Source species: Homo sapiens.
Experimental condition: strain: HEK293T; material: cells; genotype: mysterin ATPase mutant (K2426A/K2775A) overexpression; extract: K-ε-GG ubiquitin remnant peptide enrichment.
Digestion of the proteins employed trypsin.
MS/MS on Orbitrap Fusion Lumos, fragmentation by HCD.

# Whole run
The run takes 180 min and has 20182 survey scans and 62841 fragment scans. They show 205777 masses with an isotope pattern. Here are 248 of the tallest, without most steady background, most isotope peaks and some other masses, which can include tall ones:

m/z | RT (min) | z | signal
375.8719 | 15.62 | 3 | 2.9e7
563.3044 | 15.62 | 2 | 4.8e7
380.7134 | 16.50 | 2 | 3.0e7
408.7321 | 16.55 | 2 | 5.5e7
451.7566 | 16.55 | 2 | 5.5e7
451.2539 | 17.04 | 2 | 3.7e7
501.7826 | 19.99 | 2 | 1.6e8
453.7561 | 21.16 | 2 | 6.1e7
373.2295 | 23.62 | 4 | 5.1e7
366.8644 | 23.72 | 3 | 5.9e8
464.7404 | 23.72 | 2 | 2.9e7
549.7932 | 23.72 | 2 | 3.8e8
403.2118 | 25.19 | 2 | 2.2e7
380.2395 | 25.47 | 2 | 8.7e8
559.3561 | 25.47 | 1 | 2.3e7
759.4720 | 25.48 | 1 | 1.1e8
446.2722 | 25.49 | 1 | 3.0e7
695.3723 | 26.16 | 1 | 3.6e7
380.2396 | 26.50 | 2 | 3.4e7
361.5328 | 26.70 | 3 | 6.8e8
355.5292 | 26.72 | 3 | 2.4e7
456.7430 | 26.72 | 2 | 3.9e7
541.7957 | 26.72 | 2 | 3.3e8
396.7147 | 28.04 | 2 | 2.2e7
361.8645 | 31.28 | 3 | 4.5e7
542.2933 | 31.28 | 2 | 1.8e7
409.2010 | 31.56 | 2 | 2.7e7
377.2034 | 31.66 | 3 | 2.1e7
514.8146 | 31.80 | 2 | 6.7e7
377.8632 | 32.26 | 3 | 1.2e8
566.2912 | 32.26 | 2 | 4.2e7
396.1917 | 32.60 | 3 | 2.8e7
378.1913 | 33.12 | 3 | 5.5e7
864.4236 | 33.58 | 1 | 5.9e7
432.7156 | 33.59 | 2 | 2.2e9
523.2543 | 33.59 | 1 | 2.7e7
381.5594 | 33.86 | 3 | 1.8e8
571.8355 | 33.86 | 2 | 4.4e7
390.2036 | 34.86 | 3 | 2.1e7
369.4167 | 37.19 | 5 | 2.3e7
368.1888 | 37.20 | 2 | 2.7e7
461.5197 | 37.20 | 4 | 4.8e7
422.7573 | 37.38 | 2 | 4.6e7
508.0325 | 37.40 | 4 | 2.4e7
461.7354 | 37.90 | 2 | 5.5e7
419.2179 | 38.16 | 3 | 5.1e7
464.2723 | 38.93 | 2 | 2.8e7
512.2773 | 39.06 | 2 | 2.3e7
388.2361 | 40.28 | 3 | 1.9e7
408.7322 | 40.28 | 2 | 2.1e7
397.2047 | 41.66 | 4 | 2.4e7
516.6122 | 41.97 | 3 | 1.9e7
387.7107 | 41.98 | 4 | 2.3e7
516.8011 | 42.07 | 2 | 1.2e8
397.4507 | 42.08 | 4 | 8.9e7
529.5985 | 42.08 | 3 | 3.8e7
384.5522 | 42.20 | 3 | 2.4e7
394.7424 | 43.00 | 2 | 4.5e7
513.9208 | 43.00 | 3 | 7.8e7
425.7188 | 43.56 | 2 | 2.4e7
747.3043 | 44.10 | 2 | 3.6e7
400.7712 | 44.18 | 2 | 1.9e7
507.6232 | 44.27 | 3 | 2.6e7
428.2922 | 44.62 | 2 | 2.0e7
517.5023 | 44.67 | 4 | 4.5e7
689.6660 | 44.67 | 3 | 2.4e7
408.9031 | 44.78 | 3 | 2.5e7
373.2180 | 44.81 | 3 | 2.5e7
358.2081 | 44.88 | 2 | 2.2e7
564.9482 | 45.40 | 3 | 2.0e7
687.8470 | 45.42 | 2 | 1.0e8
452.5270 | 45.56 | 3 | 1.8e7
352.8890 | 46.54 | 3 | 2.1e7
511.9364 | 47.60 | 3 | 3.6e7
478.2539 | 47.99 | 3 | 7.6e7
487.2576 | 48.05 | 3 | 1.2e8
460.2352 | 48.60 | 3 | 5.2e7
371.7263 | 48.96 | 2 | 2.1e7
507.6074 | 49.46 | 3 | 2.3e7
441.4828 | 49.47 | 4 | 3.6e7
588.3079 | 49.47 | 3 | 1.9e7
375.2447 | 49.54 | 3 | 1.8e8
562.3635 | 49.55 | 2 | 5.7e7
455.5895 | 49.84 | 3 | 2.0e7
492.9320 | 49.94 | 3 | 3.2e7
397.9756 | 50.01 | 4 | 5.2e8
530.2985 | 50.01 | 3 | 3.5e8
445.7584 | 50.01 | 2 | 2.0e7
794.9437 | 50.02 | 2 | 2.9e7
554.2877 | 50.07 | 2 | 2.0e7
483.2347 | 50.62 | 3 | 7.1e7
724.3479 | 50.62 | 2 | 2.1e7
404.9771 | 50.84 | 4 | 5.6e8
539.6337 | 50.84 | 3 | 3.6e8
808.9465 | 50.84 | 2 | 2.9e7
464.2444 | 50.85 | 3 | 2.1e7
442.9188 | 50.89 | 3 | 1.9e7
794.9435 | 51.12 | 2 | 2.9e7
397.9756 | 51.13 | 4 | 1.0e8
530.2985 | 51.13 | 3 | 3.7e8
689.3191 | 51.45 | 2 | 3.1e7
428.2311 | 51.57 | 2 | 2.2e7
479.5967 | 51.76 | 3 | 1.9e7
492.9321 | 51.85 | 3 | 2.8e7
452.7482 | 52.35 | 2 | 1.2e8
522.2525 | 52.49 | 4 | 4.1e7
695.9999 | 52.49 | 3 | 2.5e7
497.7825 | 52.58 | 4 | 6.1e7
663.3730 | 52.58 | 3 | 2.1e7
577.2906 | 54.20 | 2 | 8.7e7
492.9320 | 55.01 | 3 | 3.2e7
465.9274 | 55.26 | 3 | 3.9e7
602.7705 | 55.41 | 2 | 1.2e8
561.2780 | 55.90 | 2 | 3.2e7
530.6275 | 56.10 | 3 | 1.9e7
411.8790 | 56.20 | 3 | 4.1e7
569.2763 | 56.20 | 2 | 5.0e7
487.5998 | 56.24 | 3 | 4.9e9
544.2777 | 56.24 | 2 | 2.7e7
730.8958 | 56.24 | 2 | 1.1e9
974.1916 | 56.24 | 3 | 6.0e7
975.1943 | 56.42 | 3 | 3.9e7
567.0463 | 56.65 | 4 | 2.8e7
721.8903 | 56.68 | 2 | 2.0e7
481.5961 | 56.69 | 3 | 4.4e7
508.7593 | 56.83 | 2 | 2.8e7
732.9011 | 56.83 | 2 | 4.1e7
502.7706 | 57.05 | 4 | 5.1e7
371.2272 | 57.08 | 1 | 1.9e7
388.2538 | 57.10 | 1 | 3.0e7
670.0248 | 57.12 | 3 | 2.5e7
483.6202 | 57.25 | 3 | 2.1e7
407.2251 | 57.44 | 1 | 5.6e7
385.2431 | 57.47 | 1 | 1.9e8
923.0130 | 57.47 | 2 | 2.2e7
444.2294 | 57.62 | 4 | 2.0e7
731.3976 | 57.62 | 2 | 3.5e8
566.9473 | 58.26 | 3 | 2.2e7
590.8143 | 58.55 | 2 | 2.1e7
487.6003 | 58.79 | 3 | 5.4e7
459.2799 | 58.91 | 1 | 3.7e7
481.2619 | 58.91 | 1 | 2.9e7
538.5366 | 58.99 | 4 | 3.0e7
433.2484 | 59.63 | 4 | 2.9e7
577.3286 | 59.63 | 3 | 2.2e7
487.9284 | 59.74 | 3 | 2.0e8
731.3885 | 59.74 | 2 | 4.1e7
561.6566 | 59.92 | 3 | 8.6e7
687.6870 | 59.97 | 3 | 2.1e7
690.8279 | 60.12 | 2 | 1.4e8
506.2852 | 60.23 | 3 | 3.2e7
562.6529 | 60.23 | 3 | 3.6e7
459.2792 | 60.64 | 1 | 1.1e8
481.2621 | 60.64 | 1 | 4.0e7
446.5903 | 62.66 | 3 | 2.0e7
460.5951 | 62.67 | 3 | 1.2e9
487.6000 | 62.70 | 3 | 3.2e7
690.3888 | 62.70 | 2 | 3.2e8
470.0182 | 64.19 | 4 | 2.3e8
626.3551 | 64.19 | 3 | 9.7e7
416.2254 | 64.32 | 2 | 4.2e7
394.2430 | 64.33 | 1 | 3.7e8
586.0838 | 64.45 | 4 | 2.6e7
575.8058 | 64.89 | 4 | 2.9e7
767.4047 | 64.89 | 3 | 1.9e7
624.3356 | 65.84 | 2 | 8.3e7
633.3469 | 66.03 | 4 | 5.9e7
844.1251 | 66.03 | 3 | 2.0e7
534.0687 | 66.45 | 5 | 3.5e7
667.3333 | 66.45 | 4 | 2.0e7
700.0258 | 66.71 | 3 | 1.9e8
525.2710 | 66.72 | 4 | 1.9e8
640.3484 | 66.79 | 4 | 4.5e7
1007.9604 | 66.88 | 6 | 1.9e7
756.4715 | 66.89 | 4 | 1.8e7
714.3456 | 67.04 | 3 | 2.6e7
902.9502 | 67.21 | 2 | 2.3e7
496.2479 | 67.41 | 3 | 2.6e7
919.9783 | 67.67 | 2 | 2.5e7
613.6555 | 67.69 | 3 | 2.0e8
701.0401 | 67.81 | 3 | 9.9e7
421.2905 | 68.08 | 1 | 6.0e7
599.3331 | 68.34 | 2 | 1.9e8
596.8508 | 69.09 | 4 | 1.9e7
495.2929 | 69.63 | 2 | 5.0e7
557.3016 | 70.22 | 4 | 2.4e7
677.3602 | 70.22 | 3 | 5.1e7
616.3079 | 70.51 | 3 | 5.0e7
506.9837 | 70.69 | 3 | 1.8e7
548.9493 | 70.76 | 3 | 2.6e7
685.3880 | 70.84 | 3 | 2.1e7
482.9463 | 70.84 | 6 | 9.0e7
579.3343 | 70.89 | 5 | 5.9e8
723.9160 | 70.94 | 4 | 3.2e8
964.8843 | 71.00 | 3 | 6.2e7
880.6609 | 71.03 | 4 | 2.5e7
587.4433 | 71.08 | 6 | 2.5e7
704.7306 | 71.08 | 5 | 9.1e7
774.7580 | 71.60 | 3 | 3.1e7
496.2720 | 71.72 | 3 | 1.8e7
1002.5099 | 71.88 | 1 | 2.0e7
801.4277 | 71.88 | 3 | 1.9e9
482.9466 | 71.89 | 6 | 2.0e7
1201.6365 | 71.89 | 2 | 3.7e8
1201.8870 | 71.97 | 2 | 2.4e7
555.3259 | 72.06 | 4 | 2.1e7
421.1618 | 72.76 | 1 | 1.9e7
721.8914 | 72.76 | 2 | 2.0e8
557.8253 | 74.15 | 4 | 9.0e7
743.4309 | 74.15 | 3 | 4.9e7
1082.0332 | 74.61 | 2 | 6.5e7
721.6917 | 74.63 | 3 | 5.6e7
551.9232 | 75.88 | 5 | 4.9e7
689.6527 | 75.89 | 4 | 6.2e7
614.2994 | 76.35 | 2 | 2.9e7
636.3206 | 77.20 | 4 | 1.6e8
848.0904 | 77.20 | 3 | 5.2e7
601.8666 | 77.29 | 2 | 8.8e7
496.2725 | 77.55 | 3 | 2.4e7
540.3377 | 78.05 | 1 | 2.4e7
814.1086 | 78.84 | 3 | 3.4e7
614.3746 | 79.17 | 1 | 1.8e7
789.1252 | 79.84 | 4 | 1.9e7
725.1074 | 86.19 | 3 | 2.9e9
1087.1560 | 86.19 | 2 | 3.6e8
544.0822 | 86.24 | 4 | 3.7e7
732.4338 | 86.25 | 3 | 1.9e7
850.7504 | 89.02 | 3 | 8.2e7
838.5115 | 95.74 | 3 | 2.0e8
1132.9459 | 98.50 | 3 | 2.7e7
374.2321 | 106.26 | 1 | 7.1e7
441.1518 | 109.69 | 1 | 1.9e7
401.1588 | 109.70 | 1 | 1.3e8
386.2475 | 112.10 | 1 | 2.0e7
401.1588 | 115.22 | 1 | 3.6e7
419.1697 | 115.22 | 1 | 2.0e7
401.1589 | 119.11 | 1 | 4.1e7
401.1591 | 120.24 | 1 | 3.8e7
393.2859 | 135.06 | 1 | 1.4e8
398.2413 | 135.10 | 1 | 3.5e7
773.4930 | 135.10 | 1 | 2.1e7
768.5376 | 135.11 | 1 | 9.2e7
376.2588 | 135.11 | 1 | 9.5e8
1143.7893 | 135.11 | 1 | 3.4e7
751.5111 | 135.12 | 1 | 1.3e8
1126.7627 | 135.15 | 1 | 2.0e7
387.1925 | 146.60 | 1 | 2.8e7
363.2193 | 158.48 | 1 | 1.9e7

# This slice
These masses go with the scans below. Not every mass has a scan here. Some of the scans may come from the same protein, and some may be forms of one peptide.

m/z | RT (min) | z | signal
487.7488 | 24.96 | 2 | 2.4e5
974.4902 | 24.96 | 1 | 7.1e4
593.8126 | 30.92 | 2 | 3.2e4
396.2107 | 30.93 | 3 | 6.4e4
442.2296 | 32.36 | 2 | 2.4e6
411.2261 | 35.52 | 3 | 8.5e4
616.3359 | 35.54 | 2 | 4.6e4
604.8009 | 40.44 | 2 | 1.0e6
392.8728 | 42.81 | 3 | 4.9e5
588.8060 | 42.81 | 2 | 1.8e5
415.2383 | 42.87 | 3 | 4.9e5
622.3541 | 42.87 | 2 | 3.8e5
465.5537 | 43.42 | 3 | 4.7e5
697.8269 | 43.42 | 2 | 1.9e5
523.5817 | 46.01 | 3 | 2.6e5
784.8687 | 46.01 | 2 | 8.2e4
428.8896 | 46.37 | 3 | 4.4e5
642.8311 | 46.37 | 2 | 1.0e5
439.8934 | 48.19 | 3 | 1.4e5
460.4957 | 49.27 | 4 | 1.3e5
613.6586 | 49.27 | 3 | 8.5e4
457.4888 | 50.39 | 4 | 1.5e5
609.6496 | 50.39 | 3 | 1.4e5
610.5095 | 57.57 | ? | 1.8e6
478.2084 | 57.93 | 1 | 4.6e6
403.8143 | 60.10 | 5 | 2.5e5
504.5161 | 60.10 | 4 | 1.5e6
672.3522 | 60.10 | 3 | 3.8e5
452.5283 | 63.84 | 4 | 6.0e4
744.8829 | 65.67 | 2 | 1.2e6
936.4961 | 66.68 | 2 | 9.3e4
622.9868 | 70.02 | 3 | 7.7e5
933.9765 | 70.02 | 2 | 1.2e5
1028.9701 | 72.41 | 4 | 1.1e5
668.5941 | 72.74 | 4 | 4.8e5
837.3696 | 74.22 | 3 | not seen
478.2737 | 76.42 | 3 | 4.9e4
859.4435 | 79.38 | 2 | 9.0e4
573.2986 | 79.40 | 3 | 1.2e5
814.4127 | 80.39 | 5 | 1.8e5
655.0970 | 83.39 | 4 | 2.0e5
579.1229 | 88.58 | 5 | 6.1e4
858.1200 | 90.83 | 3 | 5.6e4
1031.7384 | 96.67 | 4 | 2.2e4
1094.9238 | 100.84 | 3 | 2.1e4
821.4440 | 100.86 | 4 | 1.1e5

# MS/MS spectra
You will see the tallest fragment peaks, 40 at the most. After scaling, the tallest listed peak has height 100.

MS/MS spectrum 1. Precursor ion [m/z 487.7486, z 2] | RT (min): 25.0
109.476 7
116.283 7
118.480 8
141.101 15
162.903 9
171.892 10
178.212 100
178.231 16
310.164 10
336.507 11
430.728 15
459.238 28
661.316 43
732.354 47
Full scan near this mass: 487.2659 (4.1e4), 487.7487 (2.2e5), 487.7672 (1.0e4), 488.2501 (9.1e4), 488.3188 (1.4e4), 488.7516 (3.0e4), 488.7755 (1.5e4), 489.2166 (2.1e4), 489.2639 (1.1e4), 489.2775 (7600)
Assignment: K[GG]AEELDR [0.90]
From: Secretory carrier-associated membrane protein 3 (SCAMP3, O14828)
Fragment annotation: 661.32 y5; 732.35 y6

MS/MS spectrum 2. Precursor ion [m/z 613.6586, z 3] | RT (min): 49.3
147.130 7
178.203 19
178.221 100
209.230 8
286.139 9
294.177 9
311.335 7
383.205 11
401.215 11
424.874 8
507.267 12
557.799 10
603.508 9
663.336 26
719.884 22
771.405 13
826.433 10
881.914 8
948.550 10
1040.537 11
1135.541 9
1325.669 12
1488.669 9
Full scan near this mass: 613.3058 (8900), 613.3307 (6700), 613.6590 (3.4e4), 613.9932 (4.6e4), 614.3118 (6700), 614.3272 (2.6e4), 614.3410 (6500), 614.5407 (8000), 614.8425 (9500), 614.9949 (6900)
Assignment: ASK[GG]IGEVDVEQHTLAK [0.90]
From: G2/mitotic-specific cyclin-B1 (CCNB1, P14635)
Fragment annotation: 826.43 y7; 1040.54 y9; 1325.67 y12; 663.34 y12^2+; 719.88 y13^2+; 401.22 b3; 507.27 b9^2+; 383.21 b3-18; 286.14 GEV internal

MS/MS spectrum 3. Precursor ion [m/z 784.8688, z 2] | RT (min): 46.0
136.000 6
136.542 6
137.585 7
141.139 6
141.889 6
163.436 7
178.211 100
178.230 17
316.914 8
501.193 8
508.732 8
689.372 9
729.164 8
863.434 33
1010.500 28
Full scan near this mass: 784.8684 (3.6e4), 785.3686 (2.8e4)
Assignment: DSLDQFSSSGK[GG]GAR [0.60]
From: Pleckstrin homology domain-containing family H member 3 (PLEKHH3, Q7Z736), if the peptide is right
Fragment annotation: 689.37 y6; 863.43 y8; 1010.50 y9

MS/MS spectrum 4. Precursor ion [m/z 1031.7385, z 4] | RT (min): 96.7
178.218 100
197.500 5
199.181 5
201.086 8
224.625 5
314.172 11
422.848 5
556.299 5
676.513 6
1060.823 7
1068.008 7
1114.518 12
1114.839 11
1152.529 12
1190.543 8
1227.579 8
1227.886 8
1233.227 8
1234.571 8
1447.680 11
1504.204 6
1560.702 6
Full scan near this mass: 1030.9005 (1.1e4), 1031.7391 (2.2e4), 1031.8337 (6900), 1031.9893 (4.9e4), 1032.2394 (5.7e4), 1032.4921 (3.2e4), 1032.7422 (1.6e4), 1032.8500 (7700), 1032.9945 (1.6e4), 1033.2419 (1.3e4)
Assignment: EALIEIDYGDLC[Carbamidomethyl]EDLKDAQAEEEIK[GG]QEMNTLQQK [0.30] or EALIEIDYGDLC[Carbamidomethyl]EDLK[GG]DAQAEEEIKQEMNTLQQK [0.25]
Localization is not certain.
From: Structural maintenance of chromosomes protein 1A (SMC1A, Q14683), if the peptide is right
Fragment annotation, taking the likeliest candidate: 1560.70 y25^2+; 1152.53 y28^3+; 1233.23 y30^3+; 201.09 b2; 314.17 b3; 556.30 b5

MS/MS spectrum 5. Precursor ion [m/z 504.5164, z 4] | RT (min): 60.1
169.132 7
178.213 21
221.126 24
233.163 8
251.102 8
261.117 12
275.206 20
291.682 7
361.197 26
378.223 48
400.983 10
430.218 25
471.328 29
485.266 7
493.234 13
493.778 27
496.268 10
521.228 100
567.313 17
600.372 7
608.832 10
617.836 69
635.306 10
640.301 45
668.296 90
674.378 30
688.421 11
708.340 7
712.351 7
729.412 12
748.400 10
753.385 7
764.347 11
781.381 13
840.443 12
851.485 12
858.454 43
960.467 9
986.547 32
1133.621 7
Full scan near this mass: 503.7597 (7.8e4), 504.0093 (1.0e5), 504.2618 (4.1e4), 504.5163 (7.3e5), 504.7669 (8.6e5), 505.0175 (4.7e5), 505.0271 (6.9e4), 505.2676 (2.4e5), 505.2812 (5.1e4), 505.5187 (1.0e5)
Assignment: RGFC[Carbamidomethyl]FITFKEEEPVKK [0.99]
From: Heterogeneous nuclear ribonucleoprotein D0 (HNRNPD, Q14103)
Fragment annotation: 275.21 y2; 471.33 y4; 600.37 y5; 729.41 y6; 858.45 y7; 986.55 y8; 493.78 y8^2+; 1133.62 y9; 567.31 y9^2+; 617.84 y10^2+; 674.38 y11^2+; 361.20 b3; 521.23 b4; 261.12 b4^2+; 668.30 b5; 781.38 b6; 708.34 b11^2+; 291.68 y5-18^2+; 840.44 y7-18; 485.27 y8-17^2+; 608.83 y10-18^2+; 764.35 b6-17; 635.31 b10-17^2+; 493.23 a4; 640.30 a5; 753.39 a6

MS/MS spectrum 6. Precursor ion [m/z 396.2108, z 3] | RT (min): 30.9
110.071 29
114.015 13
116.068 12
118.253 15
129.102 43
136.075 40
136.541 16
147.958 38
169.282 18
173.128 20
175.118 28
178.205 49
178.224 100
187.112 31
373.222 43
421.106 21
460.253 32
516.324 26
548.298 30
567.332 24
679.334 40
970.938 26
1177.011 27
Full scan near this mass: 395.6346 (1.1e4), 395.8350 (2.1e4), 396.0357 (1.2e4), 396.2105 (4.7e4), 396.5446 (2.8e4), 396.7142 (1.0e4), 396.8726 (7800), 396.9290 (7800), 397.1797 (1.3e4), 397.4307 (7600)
Assignment: K[GG]LNEQSPTR [0.90]
From: Vesicle-trafficking protein SEC22b (SEC22B, O75396)
Fragment annotation: 175.12 y1; 373.22 y3; 187.11 y3^2+; 460.25 y4

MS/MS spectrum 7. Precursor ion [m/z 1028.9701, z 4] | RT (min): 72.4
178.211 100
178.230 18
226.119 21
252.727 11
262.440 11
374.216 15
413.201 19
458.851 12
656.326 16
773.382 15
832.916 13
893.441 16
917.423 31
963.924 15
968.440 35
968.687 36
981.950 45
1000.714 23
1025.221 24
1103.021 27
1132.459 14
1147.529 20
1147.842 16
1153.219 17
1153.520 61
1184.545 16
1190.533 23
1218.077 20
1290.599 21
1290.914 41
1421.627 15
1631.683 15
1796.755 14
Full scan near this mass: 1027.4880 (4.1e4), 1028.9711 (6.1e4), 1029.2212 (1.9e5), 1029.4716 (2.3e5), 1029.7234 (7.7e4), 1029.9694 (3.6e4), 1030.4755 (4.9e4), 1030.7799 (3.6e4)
Assignment: DKPSVEPVEEYDYEDLK[GG]ESSNSVSNHQLSGFDQAR [0.60]
From: HBS1-like protein (HBS1L, Q9Y450), if the peptide is right
Fragment annotation: 374.22 y3; 893.44 y8; 773.38 y14^2+; 917.42 y17^2+; 981.95 y18^2+; 1103.02 y19^2+; 1290.60 y33^3+; 656.33 b6; 226.12 b2-18; 413.20 PSVE internal

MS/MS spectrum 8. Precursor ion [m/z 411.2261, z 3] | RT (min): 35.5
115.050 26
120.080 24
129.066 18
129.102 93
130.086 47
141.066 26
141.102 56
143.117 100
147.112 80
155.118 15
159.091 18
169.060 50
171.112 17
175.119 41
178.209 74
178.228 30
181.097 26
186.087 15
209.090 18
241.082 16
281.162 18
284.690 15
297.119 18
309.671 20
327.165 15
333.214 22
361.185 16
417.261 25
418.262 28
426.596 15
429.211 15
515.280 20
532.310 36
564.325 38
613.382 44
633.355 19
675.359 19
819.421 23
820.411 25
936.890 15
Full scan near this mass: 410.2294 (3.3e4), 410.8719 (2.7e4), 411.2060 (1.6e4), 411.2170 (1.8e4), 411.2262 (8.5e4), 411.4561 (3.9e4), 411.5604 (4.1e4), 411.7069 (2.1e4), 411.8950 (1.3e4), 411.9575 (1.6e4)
Assignment: AVK[GG]DATNTGIK [0.99]
From: Methionine aminopeptidase 2 (METAP2, P50579)
Fragment annotation: 147.11 y1; 418.26 y4; 532.31 y5; 633.36 y6; 819.42 y8; 171.11 b2; 129.10 y1-18; 130.09 y1-17; 515.28 y5-17; 143.12 a2; 429.21 K[GG]DA internal

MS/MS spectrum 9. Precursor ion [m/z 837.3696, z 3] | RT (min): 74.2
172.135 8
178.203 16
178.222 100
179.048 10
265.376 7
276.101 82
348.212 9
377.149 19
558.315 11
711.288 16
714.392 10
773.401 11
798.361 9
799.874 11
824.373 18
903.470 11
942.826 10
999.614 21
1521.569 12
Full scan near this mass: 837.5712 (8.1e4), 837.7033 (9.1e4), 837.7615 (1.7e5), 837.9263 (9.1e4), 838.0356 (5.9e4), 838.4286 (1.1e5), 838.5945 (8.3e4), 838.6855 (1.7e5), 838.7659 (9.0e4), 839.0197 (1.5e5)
Assignment: HNDIC[Carbamidomethyl]AIC[Carbamidomethyl]YQDMK[GG]SAVITPC[Carbamidomethyl] [0.90]
From: RING finger protein 145 (RNF145, Q96MT1)
Fragment annotation: 179.05 y1; 276.10 y2; 377.15 y3; 711.29 b6; 824.37 b7

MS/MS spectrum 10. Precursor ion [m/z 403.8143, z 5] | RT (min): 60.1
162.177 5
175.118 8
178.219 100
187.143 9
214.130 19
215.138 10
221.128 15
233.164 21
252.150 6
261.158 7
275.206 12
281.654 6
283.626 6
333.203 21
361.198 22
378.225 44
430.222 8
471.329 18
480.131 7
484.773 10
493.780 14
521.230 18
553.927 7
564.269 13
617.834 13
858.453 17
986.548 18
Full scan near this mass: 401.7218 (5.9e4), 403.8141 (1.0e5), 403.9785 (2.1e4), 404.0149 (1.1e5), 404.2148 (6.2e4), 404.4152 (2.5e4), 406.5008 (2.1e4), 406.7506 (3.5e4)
Same neutral mass as scan 5, in a different charge state and at about the same time. The peaks in common include that scan's b3, b4, y2, y4, y7, y8, y8^2+ and y10^2+.
Assignment: RGFC[Carbamidomethyl]FITFKEEEPVKK [0.99]
From: Heterogeneous nuclear ribonucleoprotein D0 (HNRNPD, Q14103)
Fragment annotation: 275.21 y2; 471.33 y4; 858.45 y7; 986.55 y8; 493.78 y8^2+; 617.83 y10^2+; 214.13 b2; 361.20 b3; 521.23 b4; 484.77 y8-18^2+; 333.20 a3

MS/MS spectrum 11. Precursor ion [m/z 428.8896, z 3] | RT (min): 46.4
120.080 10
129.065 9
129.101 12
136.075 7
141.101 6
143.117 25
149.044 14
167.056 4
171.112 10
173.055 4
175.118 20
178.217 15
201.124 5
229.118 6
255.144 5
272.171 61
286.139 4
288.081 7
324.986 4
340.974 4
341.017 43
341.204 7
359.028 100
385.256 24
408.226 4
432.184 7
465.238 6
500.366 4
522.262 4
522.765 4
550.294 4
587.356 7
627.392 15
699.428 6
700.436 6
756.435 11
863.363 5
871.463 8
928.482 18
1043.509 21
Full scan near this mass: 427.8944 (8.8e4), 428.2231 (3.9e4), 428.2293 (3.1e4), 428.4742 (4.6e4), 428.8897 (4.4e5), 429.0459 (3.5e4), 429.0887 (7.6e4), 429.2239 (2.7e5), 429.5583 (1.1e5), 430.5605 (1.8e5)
Assignment: AGLDGDEK[GG]LPR [0.99]
From: Killer cell lectin-like receptor subfamily G member 2 (KLRG2, A4D1S0)
Fragment annotation: 175.12 y1; 272.17 y2; 385.26 y3; 627.39 y4; 756.44 y5; 871.46 y6; 928.48 y7; 1043.51 y8; 522.26 y8^2+; 129.07 b2; 255.14 y2-17; 286.14 GLD internal; 288.08 DGD internal; 522.77 y8^2+ 13C

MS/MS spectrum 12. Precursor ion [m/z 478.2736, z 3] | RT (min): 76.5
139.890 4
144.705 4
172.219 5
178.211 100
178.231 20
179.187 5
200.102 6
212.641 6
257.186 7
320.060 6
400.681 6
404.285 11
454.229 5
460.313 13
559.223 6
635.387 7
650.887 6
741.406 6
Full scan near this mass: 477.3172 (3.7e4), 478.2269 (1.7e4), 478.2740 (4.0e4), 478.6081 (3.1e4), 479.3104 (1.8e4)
Assignment: AQLGWK[GG]SFLLR [0.60]
From: RING finger protein 145 (RNF145, Q96MT1), if the peptide is right
Fragment annotation: 635.39 y5; 200.10 b2

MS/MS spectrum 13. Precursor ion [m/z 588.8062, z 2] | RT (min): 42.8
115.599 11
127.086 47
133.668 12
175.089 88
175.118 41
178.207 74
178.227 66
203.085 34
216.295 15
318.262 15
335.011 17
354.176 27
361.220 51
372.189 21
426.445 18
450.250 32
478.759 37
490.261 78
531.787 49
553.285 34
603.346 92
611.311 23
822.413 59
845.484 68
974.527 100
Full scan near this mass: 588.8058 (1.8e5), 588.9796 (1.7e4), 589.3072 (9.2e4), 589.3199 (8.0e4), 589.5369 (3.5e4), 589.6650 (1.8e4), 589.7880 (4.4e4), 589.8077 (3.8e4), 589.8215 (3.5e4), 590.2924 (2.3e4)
Assignment: AMEK[GG]LESVR [0.99]
From: Structural maintenance of chromosomes protein 1A (SMC1A, Q14683)
Fragment annotation: 175.12 y1; 361.22 y3; 490.26 y4; 603.35 y5; 845.48 y6; 974.53 y7; 553.29 y8^2+; 203.09 b2; 478.76 y7-18^2+; 175.09 a2; 354.18 EK[GG]-18 internal; 372.19 EK[GG] internal

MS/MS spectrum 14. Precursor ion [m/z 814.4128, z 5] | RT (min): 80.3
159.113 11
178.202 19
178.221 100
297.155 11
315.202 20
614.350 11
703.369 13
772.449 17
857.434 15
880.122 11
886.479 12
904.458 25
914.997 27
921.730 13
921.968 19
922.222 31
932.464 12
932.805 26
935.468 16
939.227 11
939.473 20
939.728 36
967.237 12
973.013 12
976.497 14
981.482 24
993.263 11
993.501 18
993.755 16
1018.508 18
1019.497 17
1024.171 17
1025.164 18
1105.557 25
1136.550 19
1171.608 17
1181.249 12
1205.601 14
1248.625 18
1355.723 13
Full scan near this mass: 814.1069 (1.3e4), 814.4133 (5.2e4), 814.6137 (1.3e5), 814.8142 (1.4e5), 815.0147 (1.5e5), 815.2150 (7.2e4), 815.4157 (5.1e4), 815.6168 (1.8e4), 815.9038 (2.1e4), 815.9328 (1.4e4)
Assignment: VSQAAADLK[GG]QFC[Carbamidomethyl]LQNAQHDPLLTGVSSSTNPFRPQK [0.60]
From: Guanine nucleotide-binding protein G(I)/G(S)/G(O) subunit gamma-5 (GNG5, P63218) (or a close relative), if the peptide is right
Fragment annotation: 772.45 y6; 886.48 y7; 1248.63 y11; 915.00 y17^2+; 932.46 y25^3+; 981.48 y26^3+; 1024.17 y27^3+; 297.16 b3-18; 159.11 a2; 932.81 y25^3+ 13C

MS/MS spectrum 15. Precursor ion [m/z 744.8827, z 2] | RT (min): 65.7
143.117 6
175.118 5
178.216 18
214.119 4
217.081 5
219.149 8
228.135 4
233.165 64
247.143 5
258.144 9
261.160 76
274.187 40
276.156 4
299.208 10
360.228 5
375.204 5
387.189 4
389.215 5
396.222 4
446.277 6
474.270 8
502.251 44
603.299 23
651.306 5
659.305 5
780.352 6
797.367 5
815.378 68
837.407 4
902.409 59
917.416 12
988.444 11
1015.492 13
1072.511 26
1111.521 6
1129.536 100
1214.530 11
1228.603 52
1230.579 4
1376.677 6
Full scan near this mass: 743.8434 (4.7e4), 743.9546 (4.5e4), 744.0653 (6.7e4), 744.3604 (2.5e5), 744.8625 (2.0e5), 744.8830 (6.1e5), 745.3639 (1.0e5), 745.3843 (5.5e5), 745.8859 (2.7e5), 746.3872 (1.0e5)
Assignment: IFVGGLSPDTPEEK [0.99]
From: Heterogeneous nuclear ribonucleoprotein D0 (HNRNPD, Q14103)
Fragment annotation: 276.16 y2; 502.25 y4; 603.30 y5; 815.38 y7; 902.41 y8; 1015.49 y9; 1072.51 y10; 1129.54 y11; 1228.60 y12; 261.16 b2; 360.23 b3; 474.27 b5; 258.14 y2-18; 387.19 y3-18; 797.37 y7-18; 1111.52 y11-18; 233.17 a2; 446.28 a5; 214.12 VGG internal; 217.08 DT internal; 219.15 FV-28 internal; 228.14 GGL internal; 247.14 FV internal

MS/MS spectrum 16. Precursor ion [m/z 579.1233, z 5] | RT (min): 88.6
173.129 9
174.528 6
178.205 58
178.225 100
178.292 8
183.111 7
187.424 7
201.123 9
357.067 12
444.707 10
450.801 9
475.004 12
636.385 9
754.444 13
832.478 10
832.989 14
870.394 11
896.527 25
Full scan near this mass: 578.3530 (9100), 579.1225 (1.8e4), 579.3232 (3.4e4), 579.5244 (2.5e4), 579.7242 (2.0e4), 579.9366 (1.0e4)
Assignment: SK[GG]DDQVTVIGAGVTLHEALAAAELLKK [0.60]
From: Transketolase (TKT, P29401), if the peptide is right
Fragment annotation: 754.44 y14^2+; 832.48 y16^2+; 896.53 y18^2+; 444.71 b7^2+; 870.39 b7-18

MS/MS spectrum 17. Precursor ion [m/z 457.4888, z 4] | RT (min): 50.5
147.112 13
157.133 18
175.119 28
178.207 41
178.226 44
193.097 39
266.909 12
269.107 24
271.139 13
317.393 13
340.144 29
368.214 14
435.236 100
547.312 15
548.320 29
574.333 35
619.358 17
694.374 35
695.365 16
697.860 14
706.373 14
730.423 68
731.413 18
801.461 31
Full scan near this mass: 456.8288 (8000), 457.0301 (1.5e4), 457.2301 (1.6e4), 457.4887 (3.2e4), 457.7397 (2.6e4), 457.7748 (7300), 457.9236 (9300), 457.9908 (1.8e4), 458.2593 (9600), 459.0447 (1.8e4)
Assignment: MHAPGK[GG]GLSQSALPYR [0.90]
From: Small ribosomal subunit protein uS15 (RPS13, P62277)
Fragment annotation: 175.12 y1; 435.24 y3; 548.32 y4; 619.36 y5; 269.11 b2; 340.14 b3

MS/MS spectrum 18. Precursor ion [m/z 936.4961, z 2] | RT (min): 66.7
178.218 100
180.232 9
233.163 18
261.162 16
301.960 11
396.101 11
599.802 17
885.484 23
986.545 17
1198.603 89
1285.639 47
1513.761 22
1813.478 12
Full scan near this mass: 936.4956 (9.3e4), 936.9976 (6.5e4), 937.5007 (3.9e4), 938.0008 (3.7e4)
Compared with scan 15, this peptide measures about 383.23 Da heavier. The peaks in common include scan 15's b2. Moved by the same mass: scan 15's y4 to 885.48 (y6 here), y5 to 986.55 (y7 here), y7 to 1198.60 (y9 here), y8 to 1285.64 (y10 here).
Assignment: IFVGGLSPDTPEEK[GG]IR [0.90]
From: Heterogeneous nuclear ribonucleoprotein D0 (HNRNPD, Q14103)
Fragment annotation: 885.48 y6; 986.55 y7; 1198.60 y9; 599.80 y9^2+; 1285.64 y10; 261.16 b2; 233.16 a2

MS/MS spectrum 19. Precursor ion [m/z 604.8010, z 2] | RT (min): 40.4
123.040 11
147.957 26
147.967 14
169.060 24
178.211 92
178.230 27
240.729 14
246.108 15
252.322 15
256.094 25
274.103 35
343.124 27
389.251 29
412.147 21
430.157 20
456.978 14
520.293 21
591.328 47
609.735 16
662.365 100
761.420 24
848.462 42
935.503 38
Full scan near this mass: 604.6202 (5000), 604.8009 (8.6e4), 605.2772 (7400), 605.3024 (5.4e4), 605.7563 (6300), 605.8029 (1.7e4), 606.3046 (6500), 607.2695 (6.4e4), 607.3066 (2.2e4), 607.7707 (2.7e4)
Assignment: [Acetyl]-SGSSSVAAMK[GG]K [0.65] or [Acetyl]-SGSSSVAAMKK[GG] [0.30]
Localization is not certain.
From: Guanine nucleotide-binding protein G(I)/G(S)/G(O) subunit gamma-5 (GNG5, P63218)
Fragment annotation, taking the likeliest candidate: 389.25 y2; 520.29 y3; 591.33 y4; 662.37 y5; 848.46 y7; 935.50 y8; 274.10 b3; 169.06 b2-18; 256.09 b3-18; 343.12 b4-18; 430.16 b5-18; 246.11 a3

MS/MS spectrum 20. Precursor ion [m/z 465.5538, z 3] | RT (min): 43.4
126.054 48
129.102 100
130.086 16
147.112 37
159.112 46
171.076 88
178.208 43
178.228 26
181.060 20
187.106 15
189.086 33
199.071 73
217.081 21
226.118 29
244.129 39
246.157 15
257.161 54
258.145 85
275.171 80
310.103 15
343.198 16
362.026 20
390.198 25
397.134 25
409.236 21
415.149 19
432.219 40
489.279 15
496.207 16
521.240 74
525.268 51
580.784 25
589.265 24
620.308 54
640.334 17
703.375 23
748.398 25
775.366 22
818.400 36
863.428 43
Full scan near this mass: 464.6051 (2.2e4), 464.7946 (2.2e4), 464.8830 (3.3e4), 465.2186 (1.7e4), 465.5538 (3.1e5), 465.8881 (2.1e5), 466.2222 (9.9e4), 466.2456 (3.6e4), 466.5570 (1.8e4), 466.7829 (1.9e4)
Assignment: ESESVDKVMDQK [0.99]
From: Heterogeneous nuclear ribonucleoprotein D0 (HNRNPD, Q14103)
Fragment annotation: 147.11 y1; 275.17 y2; 390.20 y3; 521.24 y4; 620.31 y5; 748.40 y6; 863.43 y7; 432.22 y7^2+; 525.27 y9^2+; 217.08 b2; 129.10 y1-18; 130.09 y1-17; 257.16 y2-18; 258.15 y2-17; 580.78 y10-18^2+; 199.07 b2-18; 415.15 b4-18; 189.09 a2; 159.11 SV-28 internal; 187.11 SV internal; 244.13 DK internal; 343.20 VDK internal

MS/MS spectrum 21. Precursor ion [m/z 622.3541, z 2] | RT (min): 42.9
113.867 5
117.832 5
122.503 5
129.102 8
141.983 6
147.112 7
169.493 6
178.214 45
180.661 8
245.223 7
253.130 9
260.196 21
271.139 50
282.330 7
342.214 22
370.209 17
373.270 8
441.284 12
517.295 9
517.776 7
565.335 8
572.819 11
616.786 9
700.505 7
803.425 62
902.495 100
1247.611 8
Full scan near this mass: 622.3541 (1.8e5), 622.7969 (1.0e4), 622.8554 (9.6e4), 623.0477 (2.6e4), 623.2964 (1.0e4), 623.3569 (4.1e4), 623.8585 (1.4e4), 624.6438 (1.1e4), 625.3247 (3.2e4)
Assignment: VK[GG]VSQAAADLK [0.99]
From: Guanine nucleotide-binding protein G(I)/G(S)/G(O) subunit gamma-5 (GNG5, P63218) (or a close relative)
Fragment annotation: 147.11 y1; 260.20 y2; 517.30 y5; 803.43 y8; 902.50 y9; 572.82 y10^2+; 342.21 b2; 441.28 b3; 129.10 y1-18; 271.14 QAA internal

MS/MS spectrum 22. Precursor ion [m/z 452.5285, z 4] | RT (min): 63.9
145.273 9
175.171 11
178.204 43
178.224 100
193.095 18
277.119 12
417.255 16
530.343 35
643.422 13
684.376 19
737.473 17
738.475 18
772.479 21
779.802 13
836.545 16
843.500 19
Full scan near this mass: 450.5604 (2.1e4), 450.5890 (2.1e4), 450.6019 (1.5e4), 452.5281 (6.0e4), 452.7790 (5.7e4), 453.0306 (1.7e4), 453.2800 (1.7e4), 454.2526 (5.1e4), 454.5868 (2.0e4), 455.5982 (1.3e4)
Assignment: LAVRPLSVQAEILK[GG]R [0.99]
From: Tyrosine-protein phosphatase non-receptor type 13 (PTPN13, Q12923)
Fragment annotation: 417.26 y2; 530.34 y3; 643.42 y4; 772.48 y5; 843.50 y6; 737.47 b7; 836.55 b8

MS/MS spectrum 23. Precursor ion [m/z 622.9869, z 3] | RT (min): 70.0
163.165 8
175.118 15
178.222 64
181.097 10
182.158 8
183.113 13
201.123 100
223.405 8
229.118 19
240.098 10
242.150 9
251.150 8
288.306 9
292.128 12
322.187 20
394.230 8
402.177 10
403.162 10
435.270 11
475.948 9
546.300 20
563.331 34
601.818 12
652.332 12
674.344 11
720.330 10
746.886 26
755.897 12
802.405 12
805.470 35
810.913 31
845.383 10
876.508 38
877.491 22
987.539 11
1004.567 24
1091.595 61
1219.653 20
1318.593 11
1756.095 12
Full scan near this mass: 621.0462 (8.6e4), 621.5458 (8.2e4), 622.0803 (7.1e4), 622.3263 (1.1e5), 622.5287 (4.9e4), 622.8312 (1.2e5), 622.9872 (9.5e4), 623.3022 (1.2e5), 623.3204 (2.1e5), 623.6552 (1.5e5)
Assignment: DLQQYQSQAK[GG]QLFR [0.99]
From: Vesicle-trafficking protein SEC22b (SEC22B, O75396)
Fragment annotation: 175.12 y1; 322.19 y2; 435.27 y3; 563.33 y4; 805.47 y5; 876.51 y6; 1004.57 y7; 1091.60 y8; 546.30 y8^2+; 1219.65 y9; 755.90 y11^2+; 229.12 b2; 987.54 y7-17; 601.82 y9-17^2+; 746.89 y11-18^2+; 810.91 y12-18^2+; 845.38 b7-18; 201.12 a2; 242.15 LQ internal; 292.13 QY internal

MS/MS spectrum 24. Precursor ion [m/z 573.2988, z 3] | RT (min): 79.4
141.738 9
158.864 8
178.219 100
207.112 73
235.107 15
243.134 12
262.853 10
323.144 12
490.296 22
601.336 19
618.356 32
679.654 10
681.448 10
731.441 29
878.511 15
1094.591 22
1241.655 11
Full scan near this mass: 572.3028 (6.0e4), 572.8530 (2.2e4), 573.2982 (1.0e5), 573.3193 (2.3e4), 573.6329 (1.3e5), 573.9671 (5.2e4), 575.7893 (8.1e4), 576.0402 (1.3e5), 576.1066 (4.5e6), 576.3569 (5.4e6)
Assignment: SFIEFDTFIQK[GG]TK [0.95]
From: Vesicle-trafficking protein SEC22b (SEC22B, O75396)
Fragment annotation: 490.30 y3; 618.36 y4; 731.44 y5; 878.51 y6; 1094.59 y8; 1241.66 y9; 235.11 b2; 601.34 y4-17; 207.11 a2; 243.13 IE internal

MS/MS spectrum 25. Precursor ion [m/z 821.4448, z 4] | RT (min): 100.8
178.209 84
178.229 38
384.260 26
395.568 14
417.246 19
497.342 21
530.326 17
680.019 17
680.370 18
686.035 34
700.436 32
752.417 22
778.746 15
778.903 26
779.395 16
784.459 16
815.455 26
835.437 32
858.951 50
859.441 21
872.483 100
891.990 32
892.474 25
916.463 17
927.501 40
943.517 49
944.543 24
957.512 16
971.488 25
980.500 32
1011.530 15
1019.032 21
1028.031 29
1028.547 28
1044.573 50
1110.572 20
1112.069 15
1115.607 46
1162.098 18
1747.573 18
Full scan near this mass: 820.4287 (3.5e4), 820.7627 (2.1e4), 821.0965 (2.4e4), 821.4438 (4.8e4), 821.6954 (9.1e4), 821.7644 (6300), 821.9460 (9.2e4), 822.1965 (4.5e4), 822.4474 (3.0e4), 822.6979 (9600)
Assignment: KAAIISAEGDSK[GG]AAELIANSLATAGDGLIELR [0.99]
From: Prohibitin 1 (PHB1, P35232)
Fragment annotation: 417.25 y3; 530.33 y4; 700.44 y6; 815.46 y7; 872.48 y8; 943.52 y9; 1044.57 y10; 1115.61 y11; 1028.55 y30^3+; 384.26 b4; 497.34 b5; 784.46 b8; 778.90 b15^2+; 835.44 b16^2+; 891.99 b17^2+; 927.50 b18^2+; 1028.03 b20^2+; 1019.03 b20-18^2+; 1162.10 b23-17^2+

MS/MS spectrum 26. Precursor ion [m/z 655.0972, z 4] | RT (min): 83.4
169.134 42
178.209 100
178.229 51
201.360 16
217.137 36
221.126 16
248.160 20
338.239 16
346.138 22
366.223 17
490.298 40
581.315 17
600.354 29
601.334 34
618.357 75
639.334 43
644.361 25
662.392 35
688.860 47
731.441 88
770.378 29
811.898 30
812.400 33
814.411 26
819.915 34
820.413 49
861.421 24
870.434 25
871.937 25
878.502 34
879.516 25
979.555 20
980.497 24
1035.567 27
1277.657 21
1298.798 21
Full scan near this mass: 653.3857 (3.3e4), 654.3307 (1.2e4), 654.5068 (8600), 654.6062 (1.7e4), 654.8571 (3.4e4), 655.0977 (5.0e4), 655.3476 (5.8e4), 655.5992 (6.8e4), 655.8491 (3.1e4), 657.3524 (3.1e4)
Compared with scan 24, this peptide measures about 899.49 Da heavier. The peaks in common include scan 24's y3, y4, y5 and y6.
Assignment: VPTVSRPYSFIEFDTFIQK[GG]TK [0.90]
From: Vesicle-trafficking protein SEC22b (SEC22B, O75396)
Fragment annotation: 248.16 y2; 490.30 y3; 618.36 y4; 731.44 y5; 366.22 y5^2+; 878.50 y6; 979.56 y7; 688.86 b12^2+; 819.92 b14^2+; 870.43 b15^2+; 601.33 y4-17; 980.50 y15-18^2+; 861.42 b15-18^2+; 169.13 a2; 820.41 b14^2+ 13C

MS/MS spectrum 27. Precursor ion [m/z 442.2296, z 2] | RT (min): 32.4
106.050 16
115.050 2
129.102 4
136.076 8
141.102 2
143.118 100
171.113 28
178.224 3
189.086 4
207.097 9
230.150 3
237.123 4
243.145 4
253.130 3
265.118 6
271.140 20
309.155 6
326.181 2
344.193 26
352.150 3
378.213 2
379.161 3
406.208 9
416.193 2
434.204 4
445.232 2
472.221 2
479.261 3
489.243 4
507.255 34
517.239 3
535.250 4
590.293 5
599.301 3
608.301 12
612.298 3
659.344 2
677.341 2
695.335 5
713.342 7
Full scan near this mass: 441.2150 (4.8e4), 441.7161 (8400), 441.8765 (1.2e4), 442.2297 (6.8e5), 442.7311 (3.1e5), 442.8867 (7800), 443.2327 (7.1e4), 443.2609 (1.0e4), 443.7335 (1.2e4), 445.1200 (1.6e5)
Assignment: none found

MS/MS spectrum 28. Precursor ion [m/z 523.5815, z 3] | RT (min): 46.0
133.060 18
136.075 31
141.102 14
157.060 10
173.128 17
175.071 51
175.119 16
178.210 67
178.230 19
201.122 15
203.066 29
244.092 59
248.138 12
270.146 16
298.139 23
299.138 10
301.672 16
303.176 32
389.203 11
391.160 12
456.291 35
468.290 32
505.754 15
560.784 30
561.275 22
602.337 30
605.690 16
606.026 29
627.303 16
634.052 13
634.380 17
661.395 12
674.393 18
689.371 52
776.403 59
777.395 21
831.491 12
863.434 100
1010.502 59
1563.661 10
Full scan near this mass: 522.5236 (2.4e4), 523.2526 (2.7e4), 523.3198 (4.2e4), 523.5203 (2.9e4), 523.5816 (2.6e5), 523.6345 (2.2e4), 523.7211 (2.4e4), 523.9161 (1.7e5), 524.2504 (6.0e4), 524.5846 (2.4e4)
Assignment: DSLDQFSSSGK[GG]GAR [0.99]
From: Pleckstrin homology domain-containing family H member 3 (PLEKHH3, Q7Z736)
Fragment annotation: 175.12 y1; 303.18 y3; 602.34 y5; 301.67 y5^2+; 689.37 y6; 776.40 y7; 863.43 y8; 1010.50 y9; 505.75 y9^2+; 627.30 y11^2+; 203.07 b2; 560.78 y10-18^2+; 561.28 y10-17^2+; 298.14 b3-18; 175.07 a2; 173.13 SL-28 internal; 201.12 SL internal; 244.09 DQ internal; 391.16 DQF internal

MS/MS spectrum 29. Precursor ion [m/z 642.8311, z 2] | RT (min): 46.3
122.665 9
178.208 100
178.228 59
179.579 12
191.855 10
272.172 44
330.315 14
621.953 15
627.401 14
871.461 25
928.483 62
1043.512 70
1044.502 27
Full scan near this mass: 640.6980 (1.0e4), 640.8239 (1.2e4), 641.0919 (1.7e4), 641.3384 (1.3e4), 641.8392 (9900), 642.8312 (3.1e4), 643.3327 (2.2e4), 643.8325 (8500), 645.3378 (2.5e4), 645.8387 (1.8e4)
Same neutral mass as scan 11, in a different charge state and at about the same time. The peaks in common include that scan's y2, y6, y7 and y8.
Assignment: AGLDGDEK[GG]LPR [0.99]
From: Killer cell lectin-like receptor subfamily G member 2 (KLRG2, A4D1S0)
Fragment annotation: 272.17 y2; 871.46 y6; 928.48 y7; 1043.51 y8

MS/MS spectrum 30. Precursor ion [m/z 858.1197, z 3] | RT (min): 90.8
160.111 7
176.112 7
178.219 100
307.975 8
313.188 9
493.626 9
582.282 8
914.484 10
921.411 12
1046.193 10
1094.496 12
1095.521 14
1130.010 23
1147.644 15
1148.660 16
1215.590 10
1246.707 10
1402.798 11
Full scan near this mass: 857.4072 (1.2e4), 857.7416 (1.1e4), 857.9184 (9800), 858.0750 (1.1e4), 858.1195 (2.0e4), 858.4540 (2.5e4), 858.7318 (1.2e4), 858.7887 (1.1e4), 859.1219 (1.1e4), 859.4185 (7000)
Assignment: GMSLNLEPDNVGVVVFGNDK[GG]LIK [0.50] or GMSLNLEPDNVGVVVFGNDKLIK[GG] [0.10]
Localization is not certain.
From: ATP synthase F(1) complex subunit alpha, mitochondrial (ATP5F1A, P25705), if the peptide is right
Fragment annotation, taking the likeliest candidate: 1147.64 y9; 1246.71 y10; 1402.80 y12; 914.48 y16^2+

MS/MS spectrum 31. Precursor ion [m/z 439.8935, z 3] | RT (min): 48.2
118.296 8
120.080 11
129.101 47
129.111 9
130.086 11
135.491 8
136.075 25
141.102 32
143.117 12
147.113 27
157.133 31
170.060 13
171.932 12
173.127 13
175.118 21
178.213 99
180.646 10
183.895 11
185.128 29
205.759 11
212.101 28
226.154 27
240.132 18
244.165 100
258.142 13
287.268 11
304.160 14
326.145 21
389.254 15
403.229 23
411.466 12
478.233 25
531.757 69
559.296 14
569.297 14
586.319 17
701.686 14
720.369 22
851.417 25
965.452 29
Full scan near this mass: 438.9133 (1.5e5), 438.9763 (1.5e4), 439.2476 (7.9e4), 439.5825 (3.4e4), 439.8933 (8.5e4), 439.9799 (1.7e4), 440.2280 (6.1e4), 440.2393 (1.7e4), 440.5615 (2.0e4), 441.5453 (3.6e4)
Assignment: IAAPNMK[GG]AMEK [0.99]
From: Structural maintenance of chromosomes protein 1A (SMC1A, Q14683)
Fragment annotation: 147.11 y1; 478.23 y4; 720.37 y5; 851.42 y6; 965.45 y7; 531.76 y8^2+; 185.13 b2; 129.10 y1-18; 130.09 y1-17; 258.14 y2-18; 157.13 a2; 240.13 AAP internal

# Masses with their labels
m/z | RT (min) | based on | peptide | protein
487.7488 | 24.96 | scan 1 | K[GG]AEELDR | SCAMP3
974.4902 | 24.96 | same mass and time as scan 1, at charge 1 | K[GG]AEELDR | SCAMP3
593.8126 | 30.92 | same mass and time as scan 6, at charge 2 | K[GG]LNEQSPTR | SEC22B
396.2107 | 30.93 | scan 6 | K[GG]LNEQSPTR | SEC22B
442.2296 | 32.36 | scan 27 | unknown | -
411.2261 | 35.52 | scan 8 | AVK[GG]DATNTGIK | METAP2
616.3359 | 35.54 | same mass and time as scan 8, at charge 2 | AVK[GG]DATNTGIK | METAP2
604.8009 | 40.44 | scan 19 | [Acetyl]-SGSSSVAAMK[GG]K (site uncertain) | GNG5
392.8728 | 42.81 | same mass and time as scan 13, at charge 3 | AMEK[GG]LESVR | SMC1A
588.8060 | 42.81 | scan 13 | AMEK[GG]LESVR | SMC1A
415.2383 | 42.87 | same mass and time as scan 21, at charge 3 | VK[GG]VSQAAADLK | GNG5 (or a close relative)
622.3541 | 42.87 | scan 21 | VK[GG]VSQAAADLK | GNG5 (or a close relative)
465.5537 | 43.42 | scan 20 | ESESVDKVMDQK | HNRNPD
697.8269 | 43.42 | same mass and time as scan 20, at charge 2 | ESESVDKVMDQK | HNRNPD
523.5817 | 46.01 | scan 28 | DSLDQFSSSGK[GG]GAR | PLEKHH3
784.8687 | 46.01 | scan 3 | DSLDQFSSSGK[GG]GAR (uncertain) | PLEKHH3, if the peptide is right
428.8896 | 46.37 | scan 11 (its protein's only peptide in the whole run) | AGLDGDEK[GG]LPR | KLRG2 (rests on one peptide)
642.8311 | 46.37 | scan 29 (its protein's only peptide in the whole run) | AGLDGDEK[GG]LPR | KLRG2 (rests on one peptide)
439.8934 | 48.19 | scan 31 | IAAPNMK[GG]AMEK | SMC1A
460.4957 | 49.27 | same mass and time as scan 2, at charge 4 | ASK[GG]IGEVDVEQHTLAK | CCNB1
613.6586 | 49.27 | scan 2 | ASK[GG]IGEVDVEQHTLAK | CCNB1
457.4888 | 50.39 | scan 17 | MHAPGK[GG]GLSQSALPYR | RPS13
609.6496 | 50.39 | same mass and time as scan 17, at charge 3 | MHAPGK[GG]GLSQSALPYR | RPS13
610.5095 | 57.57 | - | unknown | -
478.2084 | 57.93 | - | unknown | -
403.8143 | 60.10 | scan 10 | RGFC[Carbamidomethyl]FITFKEEEPVKK | HNRNPD
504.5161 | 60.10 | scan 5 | RGFC[Carbamidomethyl]FITFKEEEPVKK | HNRNPD
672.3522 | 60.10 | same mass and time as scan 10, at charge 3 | RGFC[Carbamidomethyl]FITFKEEEPVKK | HNRNPD
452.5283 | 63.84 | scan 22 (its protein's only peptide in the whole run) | LAVRPLSVQAEILK[GG]R | PTPN13 (rests on one peptide)
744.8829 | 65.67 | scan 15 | IFVGGLSPDTPEEK | HNRNPD
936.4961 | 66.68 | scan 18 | IFVGGLSPDTPEEK[GG]IR | HNRNPD
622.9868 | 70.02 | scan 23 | DLQQYQSQAK[GG]QLFR | SEC22B
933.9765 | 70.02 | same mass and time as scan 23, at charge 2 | DLQQYQSQAK[GG]QLFR | SEC22B
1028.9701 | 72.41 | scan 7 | DKPSVEPVEEYDYEDLK[GG]ESSNSVSNHQLSGFDQAR (uncertain) | HBS1L, if the peptide is right
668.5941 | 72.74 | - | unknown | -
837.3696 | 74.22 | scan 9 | HNDIC[Carbamidomethyl]AIC[Carbamidomethyl]YQDMK[GG]SAVITPC[Carbamidomethyl] | RNF145
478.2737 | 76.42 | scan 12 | AQLGWK[GG]SFLLR (uncertain) | RNF145, if the peptide is right
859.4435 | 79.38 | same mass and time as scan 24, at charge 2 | SFIEFDTFIQK[GG]TK | SEC22B
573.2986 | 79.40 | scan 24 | SFIEFDTFIQK[GG]TK | SEC22B
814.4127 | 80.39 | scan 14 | VSQAAADLK[GG]QFC[Carbamidomethyl]LQNAQHDPLLTGVSSSTNPFRPQK (uncertain) | GNG5 (or a close relative), if the peptide is right
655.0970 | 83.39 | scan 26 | VPTVSRPYSFIEFDTFIQK[GG]TK | SEC22B
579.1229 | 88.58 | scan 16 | SK[GG]DDQVTVIGAGVTLHEALAAAELLKK (uncertain) | TKT, if the peptide is right
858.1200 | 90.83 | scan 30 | GMSLNLEPDNVGVVVFGNDK[GG]LIK (only a guess) | ATP5F1A, if the peptide is right
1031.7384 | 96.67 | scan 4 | EALIEIDYGDLC[Carbamidomethyl]EDLKDAQAEEEIK[GG]QEMNTLQQK (only a guess) | SMC1A, if the peptide is right
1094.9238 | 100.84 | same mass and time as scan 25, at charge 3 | KAAIISAEGDSK[GG]AAELIANSLATAGDGLIELR | PHB1
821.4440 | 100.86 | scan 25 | KAAIISAEGDSK[GG]AAELIANSLATAGDGLIELR | PHB1

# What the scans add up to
- Scans 5, 10, 15, 18 and 20: 4 peptides of Heterogeneous nuclear ribonucleoprotein D0 (HNRNPD, Q14103). These scans cover residues 147-158, 184-199 and 223-238 of its 355 residues.
- Scans 6, 23, 24 and 26: 4 peptides of Vesicle-trafficking protein SEC22b (SEC22B, O75396). These scans cover residues 29-51 and 103-123 of its 215 residues.
- Scans 13 and 31: 2 peptides of Structural maintenance of chromosomes protein 1A (SMC1A, Q14683). These scans cover residues 1020-1035 of its 1233 residues. Scan 4 may belong here too.
- Scans 19 and 21: 2 peptides of Guanine nucleotide-binding protein G(I)/G(S)/G(O) subunit gamma-5 (GNG5, P63218). These scans cover residues 2-12 and 26-36 of its 68 residues. 1 of the peptides could also come from a close relative. Scan 14 may belong here too.